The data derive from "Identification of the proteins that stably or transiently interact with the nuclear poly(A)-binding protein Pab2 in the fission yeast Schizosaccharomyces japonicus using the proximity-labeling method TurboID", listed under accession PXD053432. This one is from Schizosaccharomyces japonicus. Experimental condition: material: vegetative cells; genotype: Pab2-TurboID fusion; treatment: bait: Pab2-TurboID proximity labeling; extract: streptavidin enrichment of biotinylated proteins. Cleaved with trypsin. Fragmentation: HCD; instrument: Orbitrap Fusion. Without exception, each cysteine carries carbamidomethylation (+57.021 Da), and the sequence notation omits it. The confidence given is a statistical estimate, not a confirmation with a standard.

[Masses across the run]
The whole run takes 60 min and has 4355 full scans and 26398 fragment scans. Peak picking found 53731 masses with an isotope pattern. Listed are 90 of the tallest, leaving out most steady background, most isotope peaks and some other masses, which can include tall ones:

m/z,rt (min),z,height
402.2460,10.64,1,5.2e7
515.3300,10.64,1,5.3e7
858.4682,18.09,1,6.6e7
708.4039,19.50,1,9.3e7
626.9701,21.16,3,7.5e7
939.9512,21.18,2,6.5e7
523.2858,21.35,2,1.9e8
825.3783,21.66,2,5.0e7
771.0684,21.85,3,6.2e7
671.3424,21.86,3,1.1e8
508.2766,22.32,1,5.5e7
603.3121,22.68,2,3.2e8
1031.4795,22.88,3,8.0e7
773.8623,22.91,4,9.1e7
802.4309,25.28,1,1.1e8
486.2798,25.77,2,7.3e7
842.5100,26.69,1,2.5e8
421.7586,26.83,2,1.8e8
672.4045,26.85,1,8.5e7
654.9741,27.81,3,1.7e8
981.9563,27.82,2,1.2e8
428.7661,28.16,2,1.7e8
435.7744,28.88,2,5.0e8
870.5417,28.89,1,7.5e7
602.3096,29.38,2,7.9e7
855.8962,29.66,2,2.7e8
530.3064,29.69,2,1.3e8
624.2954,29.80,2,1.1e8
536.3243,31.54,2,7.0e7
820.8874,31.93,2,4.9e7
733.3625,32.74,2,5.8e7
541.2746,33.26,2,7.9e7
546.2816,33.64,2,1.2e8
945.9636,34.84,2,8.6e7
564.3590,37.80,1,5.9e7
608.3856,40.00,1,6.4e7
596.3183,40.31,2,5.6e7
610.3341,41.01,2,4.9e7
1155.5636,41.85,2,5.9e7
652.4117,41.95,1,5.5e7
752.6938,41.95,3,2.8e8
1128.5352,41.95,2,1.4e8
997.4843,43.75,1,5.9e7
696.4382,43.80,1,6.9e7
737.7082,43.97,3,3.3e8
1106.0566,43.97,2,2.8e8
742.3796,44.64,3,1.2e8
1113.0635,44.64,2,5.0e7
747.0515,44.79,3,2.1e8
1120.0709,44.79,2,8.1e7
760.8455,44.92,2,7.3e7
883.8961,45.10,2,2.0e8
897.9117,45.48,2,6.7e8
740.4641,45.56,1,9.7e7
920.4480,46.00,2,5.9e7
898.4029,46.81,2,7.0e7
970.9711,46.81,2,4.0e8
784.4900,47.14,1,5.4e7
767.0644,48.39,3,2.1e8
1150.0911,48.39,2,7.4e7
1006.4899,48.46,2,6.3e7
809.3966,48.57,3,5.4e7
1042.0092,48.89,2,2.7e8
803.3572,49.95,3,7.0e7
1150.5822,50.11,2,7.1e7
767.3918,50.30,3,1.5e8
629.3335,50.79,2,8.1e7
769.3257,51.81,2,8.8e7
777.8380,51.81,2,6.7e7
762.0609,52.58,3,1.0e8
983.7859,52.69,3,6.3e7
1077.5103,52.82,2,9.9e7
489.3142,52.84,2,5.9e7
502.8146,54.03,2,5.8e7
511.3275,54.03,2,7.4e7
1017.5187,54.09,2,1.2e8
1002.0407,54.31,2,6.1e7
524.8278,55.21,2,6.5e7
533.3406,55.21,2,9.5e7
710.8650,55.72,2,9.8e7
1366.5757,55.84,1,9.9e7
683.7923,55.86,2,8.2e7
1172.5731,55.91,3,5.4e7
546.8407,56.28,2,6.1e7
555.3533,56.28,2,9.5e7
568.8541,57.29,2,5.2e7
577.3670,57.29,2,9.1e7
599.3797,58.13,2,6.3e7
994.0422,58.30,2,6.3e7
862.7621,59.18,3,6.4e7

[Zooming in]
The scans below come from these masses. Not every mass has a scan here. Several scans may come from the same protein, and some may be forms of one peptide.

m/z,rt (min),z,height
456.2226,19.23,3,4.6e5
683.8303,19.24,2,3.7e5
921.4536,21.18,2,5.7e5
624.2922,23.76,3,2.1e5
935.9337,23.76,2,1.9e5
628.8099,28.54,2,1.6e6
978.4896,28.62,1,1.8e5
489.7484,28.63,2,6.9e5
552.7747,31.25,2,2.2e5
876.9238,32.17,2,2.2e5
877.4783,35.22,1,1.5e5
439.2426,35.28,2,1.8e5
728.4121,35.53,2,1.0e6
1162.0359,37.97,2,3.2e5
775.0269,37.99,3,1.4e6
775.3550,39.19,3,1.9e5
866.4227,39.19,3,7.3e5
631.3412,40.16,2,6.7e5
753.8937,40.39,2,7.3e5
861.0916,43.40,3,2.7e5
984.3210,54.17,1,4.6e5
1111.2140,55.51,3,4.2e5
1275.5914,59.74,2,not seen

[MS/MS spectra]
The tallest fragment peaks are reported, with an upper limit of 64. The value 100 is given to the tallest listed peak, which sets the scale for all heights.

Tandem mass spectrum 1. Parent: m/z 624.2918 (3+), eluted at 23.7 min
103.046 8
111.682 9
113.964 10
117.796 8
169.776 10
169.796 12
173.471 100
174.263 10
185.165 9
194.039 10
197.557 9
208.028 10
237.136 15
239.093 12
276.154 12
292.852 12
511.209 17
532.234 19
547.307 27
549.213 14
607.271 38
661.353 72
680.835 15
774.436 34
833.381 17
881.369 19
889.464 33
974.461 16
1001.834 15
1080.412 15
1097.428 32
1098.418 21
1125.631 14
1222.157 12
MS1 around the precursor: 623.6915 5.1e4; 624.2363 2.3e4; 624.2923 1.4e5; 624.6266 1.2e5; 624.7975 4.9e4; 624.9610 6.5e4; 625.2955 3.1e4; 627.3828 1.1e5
Putative IDs:
  NCVHPSADTDLNTAVEK | 90%
Fragment annotation:
103.046 8 unknown
111.682 9 unknown
113.964 10 unknown
117.796 8 unknown
169.776 10 unknown
169.796 12 unknown
173.471 100 unknown
174.263 10 unknown
185.165 9 unknown
194.039 10 unknown
197.557 9 unknown
208.028 10 unknown
237.136 15 VH internal
239.093 12 unknown
276.154 12 y2
292.852 12 unknown
511.209 17 b4
532.234 19 unknown
547.307 27 y5
549.213 14 b10²⁺
607.271 38 unknown
661.353 72 y6
680.835 15 y13²⁺
774.436 34 y7
833.381 17 unknown
881.369 19 b8
889.464 33 y8
974.461 16 unknown
1001.834 15 unknown
1080.412 15 b10-NH3
1097.428 32 b10
1098.418 21 unknown
1125.631 14 unknown
1222.157 12 unknown

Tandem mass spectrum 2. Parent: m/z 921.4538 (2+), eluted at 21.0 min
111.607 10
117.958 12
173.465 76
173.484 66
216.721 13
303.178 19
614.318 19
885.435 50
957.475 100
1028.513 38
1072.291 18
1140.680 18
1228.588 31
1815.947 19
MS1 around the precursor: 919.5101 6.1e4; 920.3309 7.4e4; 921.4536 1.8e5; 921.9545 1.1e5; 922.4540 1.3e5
Putative IDs:
  LKEQDAEAPGSLNADQR | 90%
Fragment annotation:
111.607 10 unknown
117.958 12 unknown
173.465 76 unknown
173.484 66 unknown
216.721 13 unknown
303.178 19 y2
614.318 19 b5
885.435 50 b8
957.475 100 y9
1028.513 38 y10
1072.291 18 unknown
1140.680 18 unknown
1228.588 31 y12
1815.947 19 unknown

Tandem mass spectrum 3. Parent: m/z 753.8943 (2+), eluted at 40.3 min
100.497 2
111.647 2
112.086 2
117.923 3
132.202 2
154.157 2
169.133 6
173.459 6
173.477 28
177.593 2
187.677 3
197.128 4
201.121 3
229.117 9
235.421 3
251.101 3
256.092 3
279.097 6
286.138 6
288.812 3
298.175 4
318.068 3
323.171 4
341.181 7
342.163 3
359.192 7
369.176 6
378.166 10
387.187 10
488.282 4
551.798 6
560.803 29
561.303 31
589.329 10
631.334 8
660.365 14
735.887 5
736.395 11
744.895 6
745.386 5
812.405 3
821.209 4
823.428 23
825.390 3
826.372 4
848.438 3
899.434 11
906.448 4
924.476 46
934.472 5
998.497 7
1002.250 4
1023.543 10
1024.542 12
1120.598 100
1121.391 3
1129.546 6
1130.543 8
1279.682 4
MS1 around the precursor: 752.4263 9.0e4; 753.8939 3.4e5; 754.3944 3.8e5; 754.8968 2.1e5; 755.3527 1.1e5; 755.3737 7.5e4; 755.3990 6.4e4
Putative IDs:
  LDGTPVTYATLAER | 99%
Fragment annotation:
100.497 2 unknown
111.647 2 unknown
112.086 2 imm. R-NH3
117.923 3 unknown
132.202 2 unknown
154.157 2 unknown
169.133 6 PV-CO internal
173.459 6 unknown
173.477 28 unknown
177.593 2 unknown
187.677 3 unknown
197.128 4 PV internal
201.121 3 a2
229.117 9 b2
235.421 3 unknown
251.101 3 unknown
256.092 3 unknown
279.097 6 unknown
286.138 6 b3
288.812 3 unknown
298.175 4 TPV internal
318.068 3 unknown
323.171 4 unknown
341.181 7 unknown
342.163 3 unknown
359.192 7 a4
369.176 6 b4-H2O
378.166 10 unknown
387.187 10 b4
488.282 4 y4
551.798 6 y10-H2O²⁺
560.803 29 y10²⁺
561.303 31 y10²⁺ M+1
589.329 10 y5
631.334 8 unknown
660.365 14 y6
735.887 5 unknown
736.395 11 unknown
744.895 6 unknown
745.386 5 precursor-NH3²⁺
812.405 3 unknown
821.209 4 unknown
823.428 23 y7
825.390 3 unknown
826.372 4 unknown
848.438 3 unknown
899.434 11 unknown
906.448 4 unknown
924.476 46 y8
934.472 5 unknown
998.497 7 unknown
1002.250 4 unknown
1023.543 10 y9
1024.542 12 y9 M+1
1120.598 100 y10
1121.391 3 unknown
1129.546 6 unknown
1130.543 8 unknown
1279.682 4 unknown

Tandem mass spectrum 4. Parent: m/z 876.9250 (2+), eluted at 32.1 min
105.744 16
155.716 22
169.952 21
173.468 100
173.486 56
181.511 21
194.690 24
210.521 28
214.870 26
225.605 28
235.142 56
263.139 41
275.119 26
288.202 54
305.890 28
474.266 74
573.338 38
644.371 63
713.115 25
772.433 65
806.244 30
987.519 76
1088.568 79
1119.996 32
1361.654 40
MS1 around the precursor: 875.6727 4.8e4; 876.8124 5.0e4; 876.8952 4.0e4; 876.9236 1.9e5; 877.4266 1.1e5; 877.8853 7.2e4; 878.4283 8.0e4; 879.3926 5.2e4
Putative IDs:
  VYEGSETSQQAVADLR | 99%
Fragment annotation:
105.744 16 unknown
155.716 22 unknown
169.952 21 unknown
173.468 100 unknown
173.486 56 unknown
181.511 21 unknown
194.690 24 unknown
210.521 28 unknown
214.870 26 unknown
225.605 28 unknown
235.142 56 a2
263.139 41 b2
275.119 26 unknown
288.202 54 y2
305.890 28 unknown
474.266 74 y4
573.338 38 y5
644.371 63 y6
713.115 25 unknown
772.433 65 y7
806.244 30 unknown
987.519 76 y9
1088.568 79 y10
1119.996 32 unknown
1361.654 40 y13

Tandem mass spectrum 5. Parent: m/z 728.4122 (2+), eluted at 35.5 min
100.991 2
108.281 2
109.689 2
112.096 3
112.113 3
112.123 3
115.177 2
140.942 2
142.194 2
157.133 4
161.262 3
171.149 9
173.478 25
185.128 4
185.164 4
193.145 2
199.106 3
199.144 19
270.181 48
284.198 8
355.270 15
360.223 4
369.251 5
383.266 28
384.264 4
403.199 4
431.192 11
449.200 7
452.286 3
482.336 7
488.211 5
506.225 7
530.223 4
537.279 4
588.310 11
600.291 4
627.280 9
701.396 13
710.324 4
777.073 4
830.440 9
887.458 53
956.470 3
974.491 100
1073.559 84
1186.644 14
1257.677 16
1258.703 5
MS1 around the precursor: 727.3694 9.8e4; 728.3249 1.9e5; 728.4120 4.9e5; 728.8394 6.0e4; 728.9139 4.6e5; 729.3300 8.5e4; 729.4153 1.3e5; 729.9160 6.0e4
Putative IDs:
  VVAIVSGELNNAAAK | 99%
Fragment annotation:
100.991 2 unknown
108.281 2 unknown
109.689 2 unknown
112.096 3 unknown
112.113 3 unknown
112.123 3 unknown
115.177 2 unknown
140.942 2 unknown
142.194 2 unknown
157.133 4 AI-CO internal
161.262 3 unknown
171.149 9 a2
173.478 25 unknown
185.128 4 AI internal
185.164 4 unknown
193.145 2 unknown
199.106 3 unknown
199.144 19 b2
270.181 48 b3
284.198 8 VAI internal
355.270 15 a4
360.223 4 y4
369.251 5 unknown
383.266 28 b4
384.264 4 unknown
403.199 4 unknown
431.192 11 unknown
449.200 7 unknown
452.286 3 unknown
482.336 7 b5
488.211 5 unknown
506.225 7 unknown
530.223 4 unknown
537.279 4 y11²⁺
588.310 11 y6
600.291 4 unknown
627.280 9 unknown
701.396 13 y7
710.324 4 unknown
777.073 4 unknown
830.440 9 y8
887.458 53 y9
956.470 3 y10-H2O
974.491 100 y10
1073.559 84 y11
1186.644 14 y12
1257.677 16 y13
1258.703 5 unknown

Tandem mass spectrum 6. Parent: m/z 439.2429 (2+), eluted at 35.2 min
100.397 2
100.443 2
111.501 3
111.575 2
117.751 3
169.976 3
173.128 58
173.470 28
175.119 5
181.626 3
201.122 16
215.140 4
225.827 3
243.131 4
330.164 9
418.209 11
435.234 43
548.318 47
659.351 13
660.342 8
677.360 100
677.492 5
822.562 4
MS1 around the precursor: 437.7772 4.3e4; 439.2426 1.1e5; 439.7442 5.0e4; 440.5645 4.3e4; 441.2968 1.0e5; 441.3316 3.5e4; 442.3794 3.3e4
Putative IDs:
  SLELPYR | 98%
Fragment annotation:
100.397 2 unknown
100.443 2 unknown
111.501 3 unknown
111.575 2 unknown
117.751 3 unknown
169.976 3 unknown
173.128 58 a2
173.470 28 unknown
175.119 5 y1
181.626 3 unknown
201.122 16 b2
215.140 4 unknown
225.827 3 unknown
243.131 4 unknown
330.164 9 b3
418.209 11 y3-NH3
435.234 43 y3
548.318 47 y4
659.351 13 y5-H2O
660.342 8 unknown
677.360 100 y5
677.492 5 unknown
822.562 4 unknown

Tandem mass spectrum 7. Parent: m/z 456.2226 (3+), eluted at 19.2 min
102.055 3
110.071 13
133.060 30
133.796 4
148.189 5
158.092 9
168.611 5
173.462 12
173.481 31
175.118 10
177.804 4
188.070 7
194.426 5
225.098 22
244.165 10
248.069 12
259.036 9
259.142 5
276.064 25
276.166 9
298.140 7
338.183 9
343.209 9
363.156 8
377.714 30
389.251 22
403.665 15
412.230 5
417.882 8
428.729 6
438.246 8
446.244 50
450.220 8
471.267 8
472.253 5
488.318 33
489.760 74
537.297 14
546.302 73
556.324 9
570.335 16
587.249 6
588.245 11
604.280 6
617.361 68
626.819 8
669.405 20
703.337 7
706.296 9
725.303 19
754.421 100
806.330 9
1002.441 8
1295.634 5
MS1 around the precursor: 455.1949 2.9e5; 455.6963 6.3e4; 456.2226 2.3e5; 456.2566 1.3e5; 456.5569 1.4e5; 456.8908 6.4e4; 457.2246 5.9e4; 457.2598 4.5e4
Putative IDs:
  DCLSHHEVLTR | 99%
Fragment annotation:
102.055 3 imm. E
110.071 13 imm. H
133.060 30 unknown
133.796 4 unknown
148.189 5 unknown
158.092 9 y1-NH3
168.611 5 unknown
173.462 12 unknown
173.481 31 unknown
175.118 10 y1
177.804 4 unknown
188.070 7 unknown
194.426 5 unknown
225.098 22 SH internal
244.165 10 unknown
248.069 12 a2
259.036 9 unknown
259.142 5 y2-NH3
276.064 25 b2
276.166 9 y2
298.140 7 unknown
338.183 9 LSH internal
343.209 9 unknown
363.156 8 unknown
377.714 30 y6²⁺
389.251 22 y3
403.665 15 unknown
412.230 5 unknown
417.882 8 y10³⁺
428.729 6 unknown
438.246 8 unknown
446.244 50 y7²⁺
450.220 8 precursor-H2O³⁺
471.267 8 unknown
472.253 5 unknown
488.318 33 y4
489.760 74 y8²⁺
537.297 14 y9-H2O²⁺
546.302 73 y9²⁺
556.324 9 unknown
570.335 16 unknown
587.249 6 unknown
588.245 11 unknown
604.280 6 unknown
617.361 68 y5
626.819 8 unknown
669.405 20 unknown
703.337 7 unknown
706.296 9 unknown
725.303 19 unknown
754.421 100 y6
806.330 9 unknown
1002.441 8 unknown
1295.634 5 unknown

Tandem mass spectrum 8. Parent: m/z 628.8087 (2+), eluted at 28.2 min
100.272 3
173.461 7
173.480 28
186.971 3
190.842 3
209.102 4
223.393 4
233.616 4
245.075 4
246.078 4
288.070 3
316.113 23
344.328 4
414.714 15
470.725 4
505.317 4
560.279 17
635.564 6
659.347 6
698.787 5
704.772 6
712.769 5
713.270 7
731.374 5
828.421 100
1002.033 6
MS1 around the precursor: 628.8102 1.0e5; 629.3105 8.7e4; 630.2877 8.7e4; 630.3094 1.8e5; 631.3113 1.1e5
Putative IDs:
  EDALPGESSVPR | 90%
Fragment annotation:
100.272 3 unknown
173.461 7 unknown
173.480 28 unknown
186.971 3 unknown
190.842 3 unknown
209.102 4 unknown
223.393 4 unknown
233.616 4 unknown
245.075 4 b2
246.078 4 unknown
288.070 3 unknown
316.113 23 b3
344.328 4 unknown
414.714 15 y8²⁺
470.725 4 unknown
505.317 4 unknown
560.279 17 unknown
635.564 6 unknown
659.347 6 unknown
698.787 5 unknown
704.772 6 unknown
712.769 5 unknown
713.270 7 unknown
731.374 5 y7
828.421 100 y8
1002.033 6 unknown

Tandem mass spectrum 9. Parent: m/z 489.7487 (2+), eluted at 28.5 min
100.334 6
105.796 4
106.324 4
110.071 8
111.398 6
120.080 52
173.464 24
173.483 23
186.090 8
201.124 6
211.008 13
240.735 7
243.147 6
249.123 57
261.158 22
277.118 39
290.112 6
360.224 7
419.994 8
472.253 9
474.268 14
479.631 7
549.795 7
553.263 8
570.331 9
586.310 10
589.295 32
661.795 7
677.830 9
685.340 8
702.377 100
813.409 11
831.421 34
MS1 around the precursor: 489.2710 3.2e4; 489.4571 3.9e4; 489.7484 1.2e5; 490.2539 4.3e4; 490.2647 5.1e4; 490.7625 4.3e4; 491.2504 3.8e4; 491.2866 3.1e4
Putative IDs:
  FELDNVNK | 99%
Fragment annotation:
100.334 6 unknown
105.796 4 unknown
106.324 4 unknown
110.071 8 unknown
111.398 6 unknown
120.080 52 imm. F
173.464 24 unknown
173.483 23 unknown
186.090 8 unknown
201.124 6 unknown
211.008 13 unknown
240.735 7 unknown
243.147 6 y2-H2O
249.123 57 a2
261.158 22 y2
277.118 39 b2
290.112 6 unknown
360.224 7 y3
419.994 8 unknown
472.253 9 unknown
474.268 14 y4
479.631 7 unknown
549.795 7 unknown
553.263 8 unknown
570.331 9 unknown
586.310 10 unknown
589.295 32 y5
661.795 7 unknown
677.830 9 unknown
685.340 8 unknown
702.377 100 y6
813.409 11 y7-H2O
831.421 34 y7

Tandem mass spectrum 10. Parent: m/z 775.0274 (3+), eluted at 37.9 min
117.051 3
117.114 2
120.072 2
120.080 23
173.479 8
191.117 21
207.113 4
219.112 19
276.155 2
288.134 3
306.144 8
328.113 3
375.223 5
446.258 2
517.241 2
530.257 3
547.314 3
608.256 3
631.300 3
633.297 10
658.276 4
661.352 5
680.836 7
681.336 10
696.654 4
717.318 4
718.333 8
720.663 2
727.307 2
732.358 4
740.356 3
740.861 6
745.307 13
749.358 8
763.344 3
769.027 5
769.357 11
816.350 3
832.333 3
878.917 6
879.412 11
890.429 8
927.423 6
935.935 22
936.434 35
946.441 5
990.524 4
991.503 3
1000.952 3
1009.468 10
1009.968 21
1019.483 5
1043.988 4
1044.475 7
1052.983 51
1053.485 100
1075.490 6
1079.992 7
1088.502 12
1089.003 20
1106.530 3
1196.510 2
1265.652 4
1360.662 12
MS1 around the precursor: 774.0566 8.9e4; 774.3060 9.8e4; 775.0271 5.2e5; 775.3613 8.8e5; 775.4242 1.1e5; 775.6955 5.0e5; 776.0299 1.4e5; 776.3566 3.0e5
Against scan 1, the neutral mass is about 452.21 Da heavier. Recurring here: scan 1's y2, y5, y6 and y13²⁺.
Putative IDs:
  FASFNCVHPSADTDLNTAVEK | 99%
Fragment annotation:
117.051 3 unknown
117.114 2 unknown
120.072 2 unknown
120.080 23 imm. F
173.479 8 unknown
191.117 21 a2
207.113 4 unknown
219.112 19 b2
276.155 2 y2
288.134 3 b3-H2O
306.144 8 b3
328.113 3 unknown
375.223 5 y3
446.258 2 y4
517.241 2 unknown
530.257 3 unknown
547.314 3 y5
608.256 3 unknown
631.300 3 unknown
633.297 10 unknown
658.276 4 b12-H2O²⁺
661.352 5 y6
680.836 7 y13²⁺
681.336 10 y13²⁺ M+1
696.654 4 unknown
717.318 4 unknown
718.333 8 unknown
720.663 2 unknown
727.307 2 unknown
732.358 4 unknown
740.356 3 y14-H2O²⁺
740.861 6 y14-NH3²⁺
745.307 13 unknown
749.358 8 y14²⁺
763.344 3 unknown
769.027 5 precursor-H2O³⁺
769.357 11 precursor-NH3³⁺
816.350 3 unknown
832.333 3 unknown
878.917 6 y16²⁺
879.412 11 y16²⁺ M+1
890.429 8 unknown
927.423 6 y17-NH3²⁺
935.935 22 y17²⁺
936.434 35 y17²⁺ M+1
946.441 5 unknown
990.524 4 y9
991.503 3 unknown
1000.952 3 y18-NH3²⁺
1009.468 10 y18²⁺
1009.968 21 y18²⁺ M+1
1019.483 5 unknown
1043.988 4 y19-H2O²⁺
1044.475 7 y19-NH3²⁺
1052.983 51 y19²⁺
1053.485 100 y19²⁺ M+1
1075.490 6 unknown
1079.992 7 b20-H2O²⁺
1088.502 12 y20²⁺
1089.003 20 y20²⁺ M+1
1106.530 3 unknown
1196.510 2 unknown
1265.652 4 unknown
1360.662 12 y13

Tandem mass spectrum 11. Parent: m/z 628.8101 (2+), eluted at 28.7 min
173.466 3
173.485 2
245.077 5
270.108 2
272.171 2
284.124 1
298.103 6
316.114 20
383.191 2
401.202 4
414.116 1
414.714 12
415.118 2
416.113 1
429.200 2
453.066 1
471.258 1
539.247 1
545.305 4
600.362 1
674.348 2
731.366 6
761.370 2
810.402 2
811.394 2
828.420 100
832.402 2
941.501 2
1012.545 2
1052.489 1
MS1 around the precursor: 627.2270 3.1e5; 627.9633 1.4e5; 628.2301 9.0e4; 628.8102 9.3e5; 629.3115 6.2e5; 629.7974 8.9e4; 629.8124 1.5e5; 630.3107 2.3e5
The same precursor as scan 8. Recurring here: scan 8's b2, b3, y7, y8 and y8²⁺.
Putative IDs:
  EDALPGESSVPR | 99%
Fragment annotation:
173.466 3 unknown
173.485 2 unknown
245.077 5 b2
270.108 2 unknown
272.171 2 y2
284.124 1 PGE internal
298.103 6 b3-H2O
316.114 20 b3
383.191 2 unknown
401.202 4 a4
414.116 1 unknown
414.714 12 y8²⁺
415.118 2 unknown
416.113 1 unknown
429.200 2 b4
453.066 1 unknown
471.258 1 y9²⁺
539.247 1 unknown
545.305 4 y5
600.362 1 unknown
674.348 2 y6
731.366 6 y7
761.370 2 unknown
810.402 2 y8-H2O
811.394 2 y8-NH3
828.420 100 y8
832.402 2 unknown
941.501 2 y9
1012.545 2 y10
1052.489 1 unknown

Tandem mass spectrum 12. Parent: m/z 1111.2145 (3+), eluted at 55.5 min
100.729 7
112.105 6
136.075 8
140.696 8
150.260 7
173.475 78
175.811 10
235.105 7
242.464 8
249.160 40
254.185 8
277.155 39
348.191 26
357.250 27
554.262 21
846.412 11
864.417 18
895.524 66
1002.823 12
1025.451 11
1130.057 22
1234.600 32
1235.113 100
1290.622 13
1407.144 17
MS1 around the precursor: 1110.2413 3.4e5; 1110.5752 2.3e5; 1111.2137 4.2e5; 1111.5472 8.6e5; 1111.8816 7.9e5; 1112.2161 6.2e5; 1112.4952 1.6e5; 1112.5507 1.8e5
Putative IDs:
  YLAATSEQPISAFHSNEWFEQPAEQLPIK | 60%
Fragment annotation:
100.729 7 unknown
112.105 6 unknown
136.075 8 imm. Y
140.696 8 unknown
150.260 7 unknown
173.475 78 unknown
175.811 10 unknown
235.105 7 unknown
242.464 8 unknown
249.160 40 a2
254.185 8 unknown
277.155 39 b2
348.191 26 b3
357.250 27 y3
554.262 21 unknown
846.412 11 unknown
864.417 18 b8
895.524 66 y8
1002.823 12 unknown
1025.451 11 unknown
1130.057 22 unknown
1234.600 32 unknown
1235.113 100 unknown
1290.622 13 unknown
1407.144 17 unknown

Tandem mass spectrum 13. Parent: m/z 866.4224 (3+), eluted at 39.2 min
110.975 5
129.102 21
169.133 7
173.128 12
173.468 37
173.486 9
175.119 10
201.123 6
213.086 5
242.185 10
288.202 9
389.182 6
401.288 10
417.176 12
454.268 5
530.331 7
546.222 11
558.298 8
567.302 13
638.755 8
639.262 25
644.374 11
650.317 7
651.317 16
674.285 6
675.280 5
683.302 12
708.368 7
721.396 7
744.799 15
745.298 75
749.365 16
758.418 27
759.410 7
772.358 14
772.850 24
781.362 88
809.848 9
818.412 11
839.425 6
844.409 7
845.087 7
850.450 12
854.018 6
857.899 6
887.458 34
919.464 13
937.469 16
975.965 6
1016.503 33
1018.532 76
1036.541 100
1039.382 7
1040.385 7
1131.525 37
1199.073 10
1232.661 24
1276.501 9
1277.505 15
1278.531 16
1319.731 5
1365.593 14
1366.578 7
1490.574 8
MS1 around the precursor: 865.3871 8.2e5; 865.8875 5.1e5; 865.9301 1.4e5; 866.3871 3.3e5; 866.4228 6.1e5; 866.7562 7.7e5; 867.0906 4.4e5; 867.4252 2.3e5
Putative IDs:
  TVGNIVHESVPVSM[Oxidation]DEENNELIR | 99%
Fragment annotation:
110.975 5 unknown
129.102 21 unknown
169.133 7 unknown
173.128 12 a2
173.468 37 unknown
173.486 9 unknown
175.119 10 y1
201.123 6 b2
213.086 5 unknown
242.185 10 unknown
288.202 9 y2
389.182 6 unknown
401.288 10 y3
417.176 12 unknown
454.268 5 unknown
530.331 7 y4
546.222 11 PVSM[Oxidation]D internal
558.298 8 b11-H2O²⁺
567.302 13 b11²⁺
638.755 8 unknown
639.262 25 unknown
644.374 11 y5
650.317 7 unknown
651.317 16 unknown
674.285 6 unknown
675.280 5 unknown
683.302 12 y11²⁺
708.368 7 unknown
721.396 7 b7
744.799 15 unknown
745.298 75 unknown
749.365 16 y13-CH4SO²⁺
758.418 27 y6
759.410 7 unknown
772.358 14 y13-H2O²⁺
772.850 24 y13-NH3²⁺
781.362 88 y13²⁺
809.848 9 unknown
818.412 11 unknown
839.425 6 unknown
844.409 7 unknown
845.087 7 precursor-CH4SO³⁺
850.450 12 b8
854.018 6 unknown
857.899 6 unknown
887.458 34 y7
919.464 13 b9-H2O
937.469 16 b9
975.965 6 unknown
1016.503 33 y8
1018.532 76 b10-H2O
1036.541 100 b10
1039.382 7 unknown
1040.385 7 unknown
1131.525 37 y9
1199.073 10 y21²⁺
1232.661 24 b12
1276.501 9 unknown
1277.505 15 unknown
1278.531 16 unknown
1319.731 5 unknown
1365.593 14 y11
1366.578 7 unknown
1490.574 8 unknown

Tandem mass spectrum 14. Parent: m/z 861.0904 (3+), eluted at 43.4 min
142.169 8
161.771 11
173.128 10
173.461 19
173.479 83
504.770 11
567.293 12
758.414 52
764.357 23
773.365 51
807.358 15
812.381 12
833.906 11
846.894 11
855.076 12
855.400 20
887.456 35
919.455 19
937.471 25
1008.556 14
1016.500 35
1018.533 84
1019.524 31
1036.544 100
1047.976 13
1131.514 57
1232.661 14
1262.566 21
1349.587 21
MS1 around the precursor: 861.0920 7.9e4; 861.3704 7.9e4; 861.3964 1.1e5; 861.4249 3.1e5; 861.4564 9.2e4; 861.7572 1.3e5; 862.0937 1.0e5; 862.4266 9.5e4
Against scan 13, this peptide measures about 16.00 Da lighter. Recurring here: scan 13's b9, b10, b12, y6, y7 and y8. Shifted by that mass, divided by the ion's charge: scan 13's y11 to 1349.59, y13²⁺ to 773.37.
Putative IDs:
  TVGNIVHESVPVSMDEENNELIR | 90%
Fragment annotation:
142.169 8 unknown
161.771 11 unknown
173.128 10 a2
173.461 19 unknown
173.479 83 unknown
504.770 11 unknown
567.293 12 unknown
758.414 52 y6
764.357 23 y13-H2O²⁺
773.365 51 y13²⁺
807.358 15 unknown
812.381 12 unknown
833.906 11 unknown
846.894 11 unknown
855.076 12 unknown
855.400 20 unknown
887.456 35 y7
919.455 19 b9-H2O
937.471 25 b9
1008.556 14 unknown
1016.500 35 y8
1018.533 84 b10-H2O
1019.524 31 unknown
1036.544 100 b10
1047.976 13 unknown
1131.514 57 unknown
1232.661 14 b12
1262.566 21 y10
1349.587 21 y11

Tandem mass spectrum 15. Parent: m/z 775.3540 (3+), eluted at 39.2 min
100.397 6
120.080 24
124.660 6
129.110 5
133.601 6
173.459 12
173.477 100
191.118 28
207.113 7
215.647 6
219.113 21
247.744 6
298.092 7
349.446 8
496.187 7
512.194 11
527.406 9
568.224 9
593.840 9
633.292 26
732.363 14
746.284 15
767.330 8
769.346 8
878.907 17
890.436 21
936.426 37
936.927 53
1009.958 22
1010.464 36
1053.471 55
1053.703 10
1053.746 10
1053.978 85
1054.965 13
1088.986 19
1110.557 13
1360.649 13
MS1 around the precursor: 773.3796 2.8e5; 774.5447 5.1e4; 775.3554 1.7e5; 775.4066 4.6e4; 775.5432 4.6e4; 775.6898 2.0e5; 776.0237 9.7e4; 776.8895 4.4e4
Relative to scan 10, the neutral mass is about 0.98 Da heavier. Recurring here: that scan's b2, y13 and y16²⁺. Shifted by that mass, divided by the ion's charge: that scan's y17²⁺ to 936.43, y18²⁺ to 1009.96, y19²⁺ to 1053.47, y20²⁺ to 1088.99.
Putative IDs:
  FASFN[Deamidated]CVHPSADTDLNTAVEK | 85%
Fragment annotation:
100.397 6 unknown
120.080 24 imm. F
124.660 6 unknown
129.110 5 unknown
133.601 6 unknown
173.459 12 unknown
173.477 100 unknown
191.118 28 a2
207.113 7 unknown
215.647 6 unknown
219.113 21 b2
247.744 6 unknown
298.092 7 unknown
349.446 8 unknown
496.187 7 unknown
512.194 11 unknown
527.406 9 unknown
568.224 9 unknown
593.840 9 unknown
633.292 26 unknown
732.363 14 unknown
746.284 15 unknown
767.330 8 unknown
769.346 8 precursor-H2O³⁺
878.907 17 y16²⁺
890.436 21 unknown
936.426 37 y17²⁺
936.927 53 y17²⁺ M+1
1009.958 22 y18²⁺
1010.464 36 y18²⁺ M+1
1053.471 55 y19²⁺
1053.703 10 unknown
1053.746 10 unknown
1053.978 85 y19²⁺ M+1
1054.965 13 unknown
1088.986 19 y20²⁺
1110.557 13 unknown
1360.649 13 y13

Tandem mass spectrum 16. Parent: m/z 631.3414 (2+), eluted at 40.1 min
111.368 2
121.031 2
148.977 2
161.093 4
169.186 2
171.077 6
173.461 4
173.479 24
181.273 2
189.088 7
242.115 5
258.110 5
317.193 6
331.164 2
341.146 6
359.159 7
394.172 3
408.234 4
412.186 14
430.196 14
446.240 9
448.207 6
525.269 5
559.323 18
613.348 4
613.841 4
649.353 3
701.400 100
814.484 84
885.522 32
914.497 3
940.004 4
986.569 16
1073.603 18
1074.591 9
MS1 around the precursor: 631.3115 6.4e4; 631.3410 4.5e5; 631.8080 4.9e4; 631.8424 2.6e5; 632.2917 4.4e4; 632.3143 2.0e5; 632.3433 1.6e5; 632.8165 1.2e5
Putative IDs: unknown

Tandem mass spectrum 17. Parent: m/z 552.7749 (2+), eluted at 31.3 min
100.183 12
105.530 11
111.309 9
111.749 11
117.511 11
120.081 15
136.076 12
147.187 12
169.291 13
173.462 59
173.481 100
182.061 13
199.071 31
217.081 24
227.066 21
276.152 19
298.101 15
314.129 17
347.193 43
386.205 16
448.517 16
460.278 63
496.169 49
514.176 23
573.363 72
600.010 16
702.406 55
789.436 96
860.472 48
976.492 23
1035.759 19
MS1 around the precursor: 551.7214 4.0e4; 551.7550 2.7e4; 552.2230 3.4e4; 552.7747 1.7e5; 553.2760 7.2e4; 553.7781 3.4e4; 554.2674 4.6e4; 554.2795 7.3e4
Putative IDs:
  EDASELLAEK | 99%
Fragment annotation:
100.183 12 unknown
105.530 11 unknown
111.309 9 unknown
111.749 11 unknown
117.511 11 unknown
120.081 15 unknown
136.076 12 unknown
147.187 12 unknown
169.291 13 unknown
173.462 59 unknown
173.481 100 unknown
182.061 13 unknown
199.071 31 unknown
217.081 24 a2
227.066 21 b2-H2O
276.152 19 unknown
298.101 15 b3-H2O
314.129 17 unknown
347.193 43 y3
386.205 16 unknown
448.517 16 unknown
460.278 63 y4
496.169 49 unknown
514.176 23 b5-H2O
573.363 72 y5
600.010 16 unknown
702.406 55 y6
789.436 96 y7
860.472 48 y8
976.492 23 unknown
1035.759 19 unknown

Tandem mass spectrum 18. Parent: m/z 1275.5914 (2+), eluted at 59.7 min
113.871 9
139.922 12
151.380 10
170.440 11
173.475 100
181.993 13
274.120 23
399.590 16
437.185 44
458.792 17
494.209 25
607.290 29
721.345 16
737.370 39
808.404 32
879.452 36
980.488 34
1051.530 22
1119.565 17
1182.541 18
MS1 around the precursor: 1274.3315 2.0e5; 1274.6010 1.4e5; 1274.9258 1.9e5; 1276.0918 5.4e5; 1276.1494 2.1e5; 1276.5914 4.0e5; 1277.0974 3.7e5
Putative IDs: none found

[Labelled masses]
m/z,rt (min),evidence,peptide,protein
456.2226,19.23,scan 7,DCLSHHEVLTR,srs1
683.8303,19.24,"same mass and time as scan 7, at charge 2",DCLSHHEVLTR,srs1
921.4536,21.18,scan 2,LKEQDAEAPGSLNADQR,cpn1
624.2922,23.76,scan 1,NCVHPSADTDLNTAVEK,cpn1
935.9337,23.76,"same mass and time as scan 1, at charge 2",NCVHPSADTDLNTAVEK,cpn1
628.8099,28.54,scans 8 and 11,EDALPGESSVPR,cpn1
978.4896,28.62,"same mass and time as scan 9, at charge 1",FELDNVNK,srs1
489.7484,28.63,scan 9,FELDNVNK,srs1
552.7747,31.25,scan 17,EDASELLAEK,srs1
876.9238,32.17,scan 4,VYEGSETSQQAVADLR,cpn1
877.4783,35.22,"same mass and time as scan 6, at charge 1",SLELPYR,srs1
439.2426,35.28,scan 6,SLELPYR,srs1
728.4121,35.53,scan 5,VVAIVSGELNNAAAK,srs1
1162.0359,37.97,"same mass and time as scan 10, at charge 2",FASFNCVHPSADTDLNTAVEK,cpn1
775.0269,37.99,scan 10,FASFNCVHPSADTDLNTAVEK,cpn1
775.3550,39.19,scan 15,FASFN[Deamidated]CVHPSADTDLNTAVEK,cpn1
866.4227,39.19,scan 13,TVGNIVHESVPVSM[Oxidation]DEENNELIR,srs1
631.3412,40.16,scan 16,not assigned,-
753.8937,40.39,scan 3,LDGTPVTYATLAER,cpn1
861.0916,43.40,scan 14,TVGNIVHESVPVSMDEENNELIR,srs1
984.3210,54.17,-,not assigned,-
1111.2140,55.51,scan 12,YLAATSEQPISAFHSNEWFEQPAEQLPIK (uncertain),"srs1, if the peptide is right"
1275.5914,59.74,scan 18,not assigned,-

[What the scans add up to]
- Scans 1, 2, 3, 4, 8, 10, 11 and 15: 6 peptides of Fungal protein (cpn1, B6JY19). These scans cover residues 38-54, 127-147, 152-167, 174-187 and 280-291 of its 368 residues.
- Scans 5, 6, 7, 9, 13, 14 and 17: 6 peptides of Serine--tRNA ligase, cytoplasmic (srs1, B6K7P5). These scans cover residues 47-54, 71-80, 107-129, 142-152 and 321-342 of its 451 residues. Scan 12 may belong here too.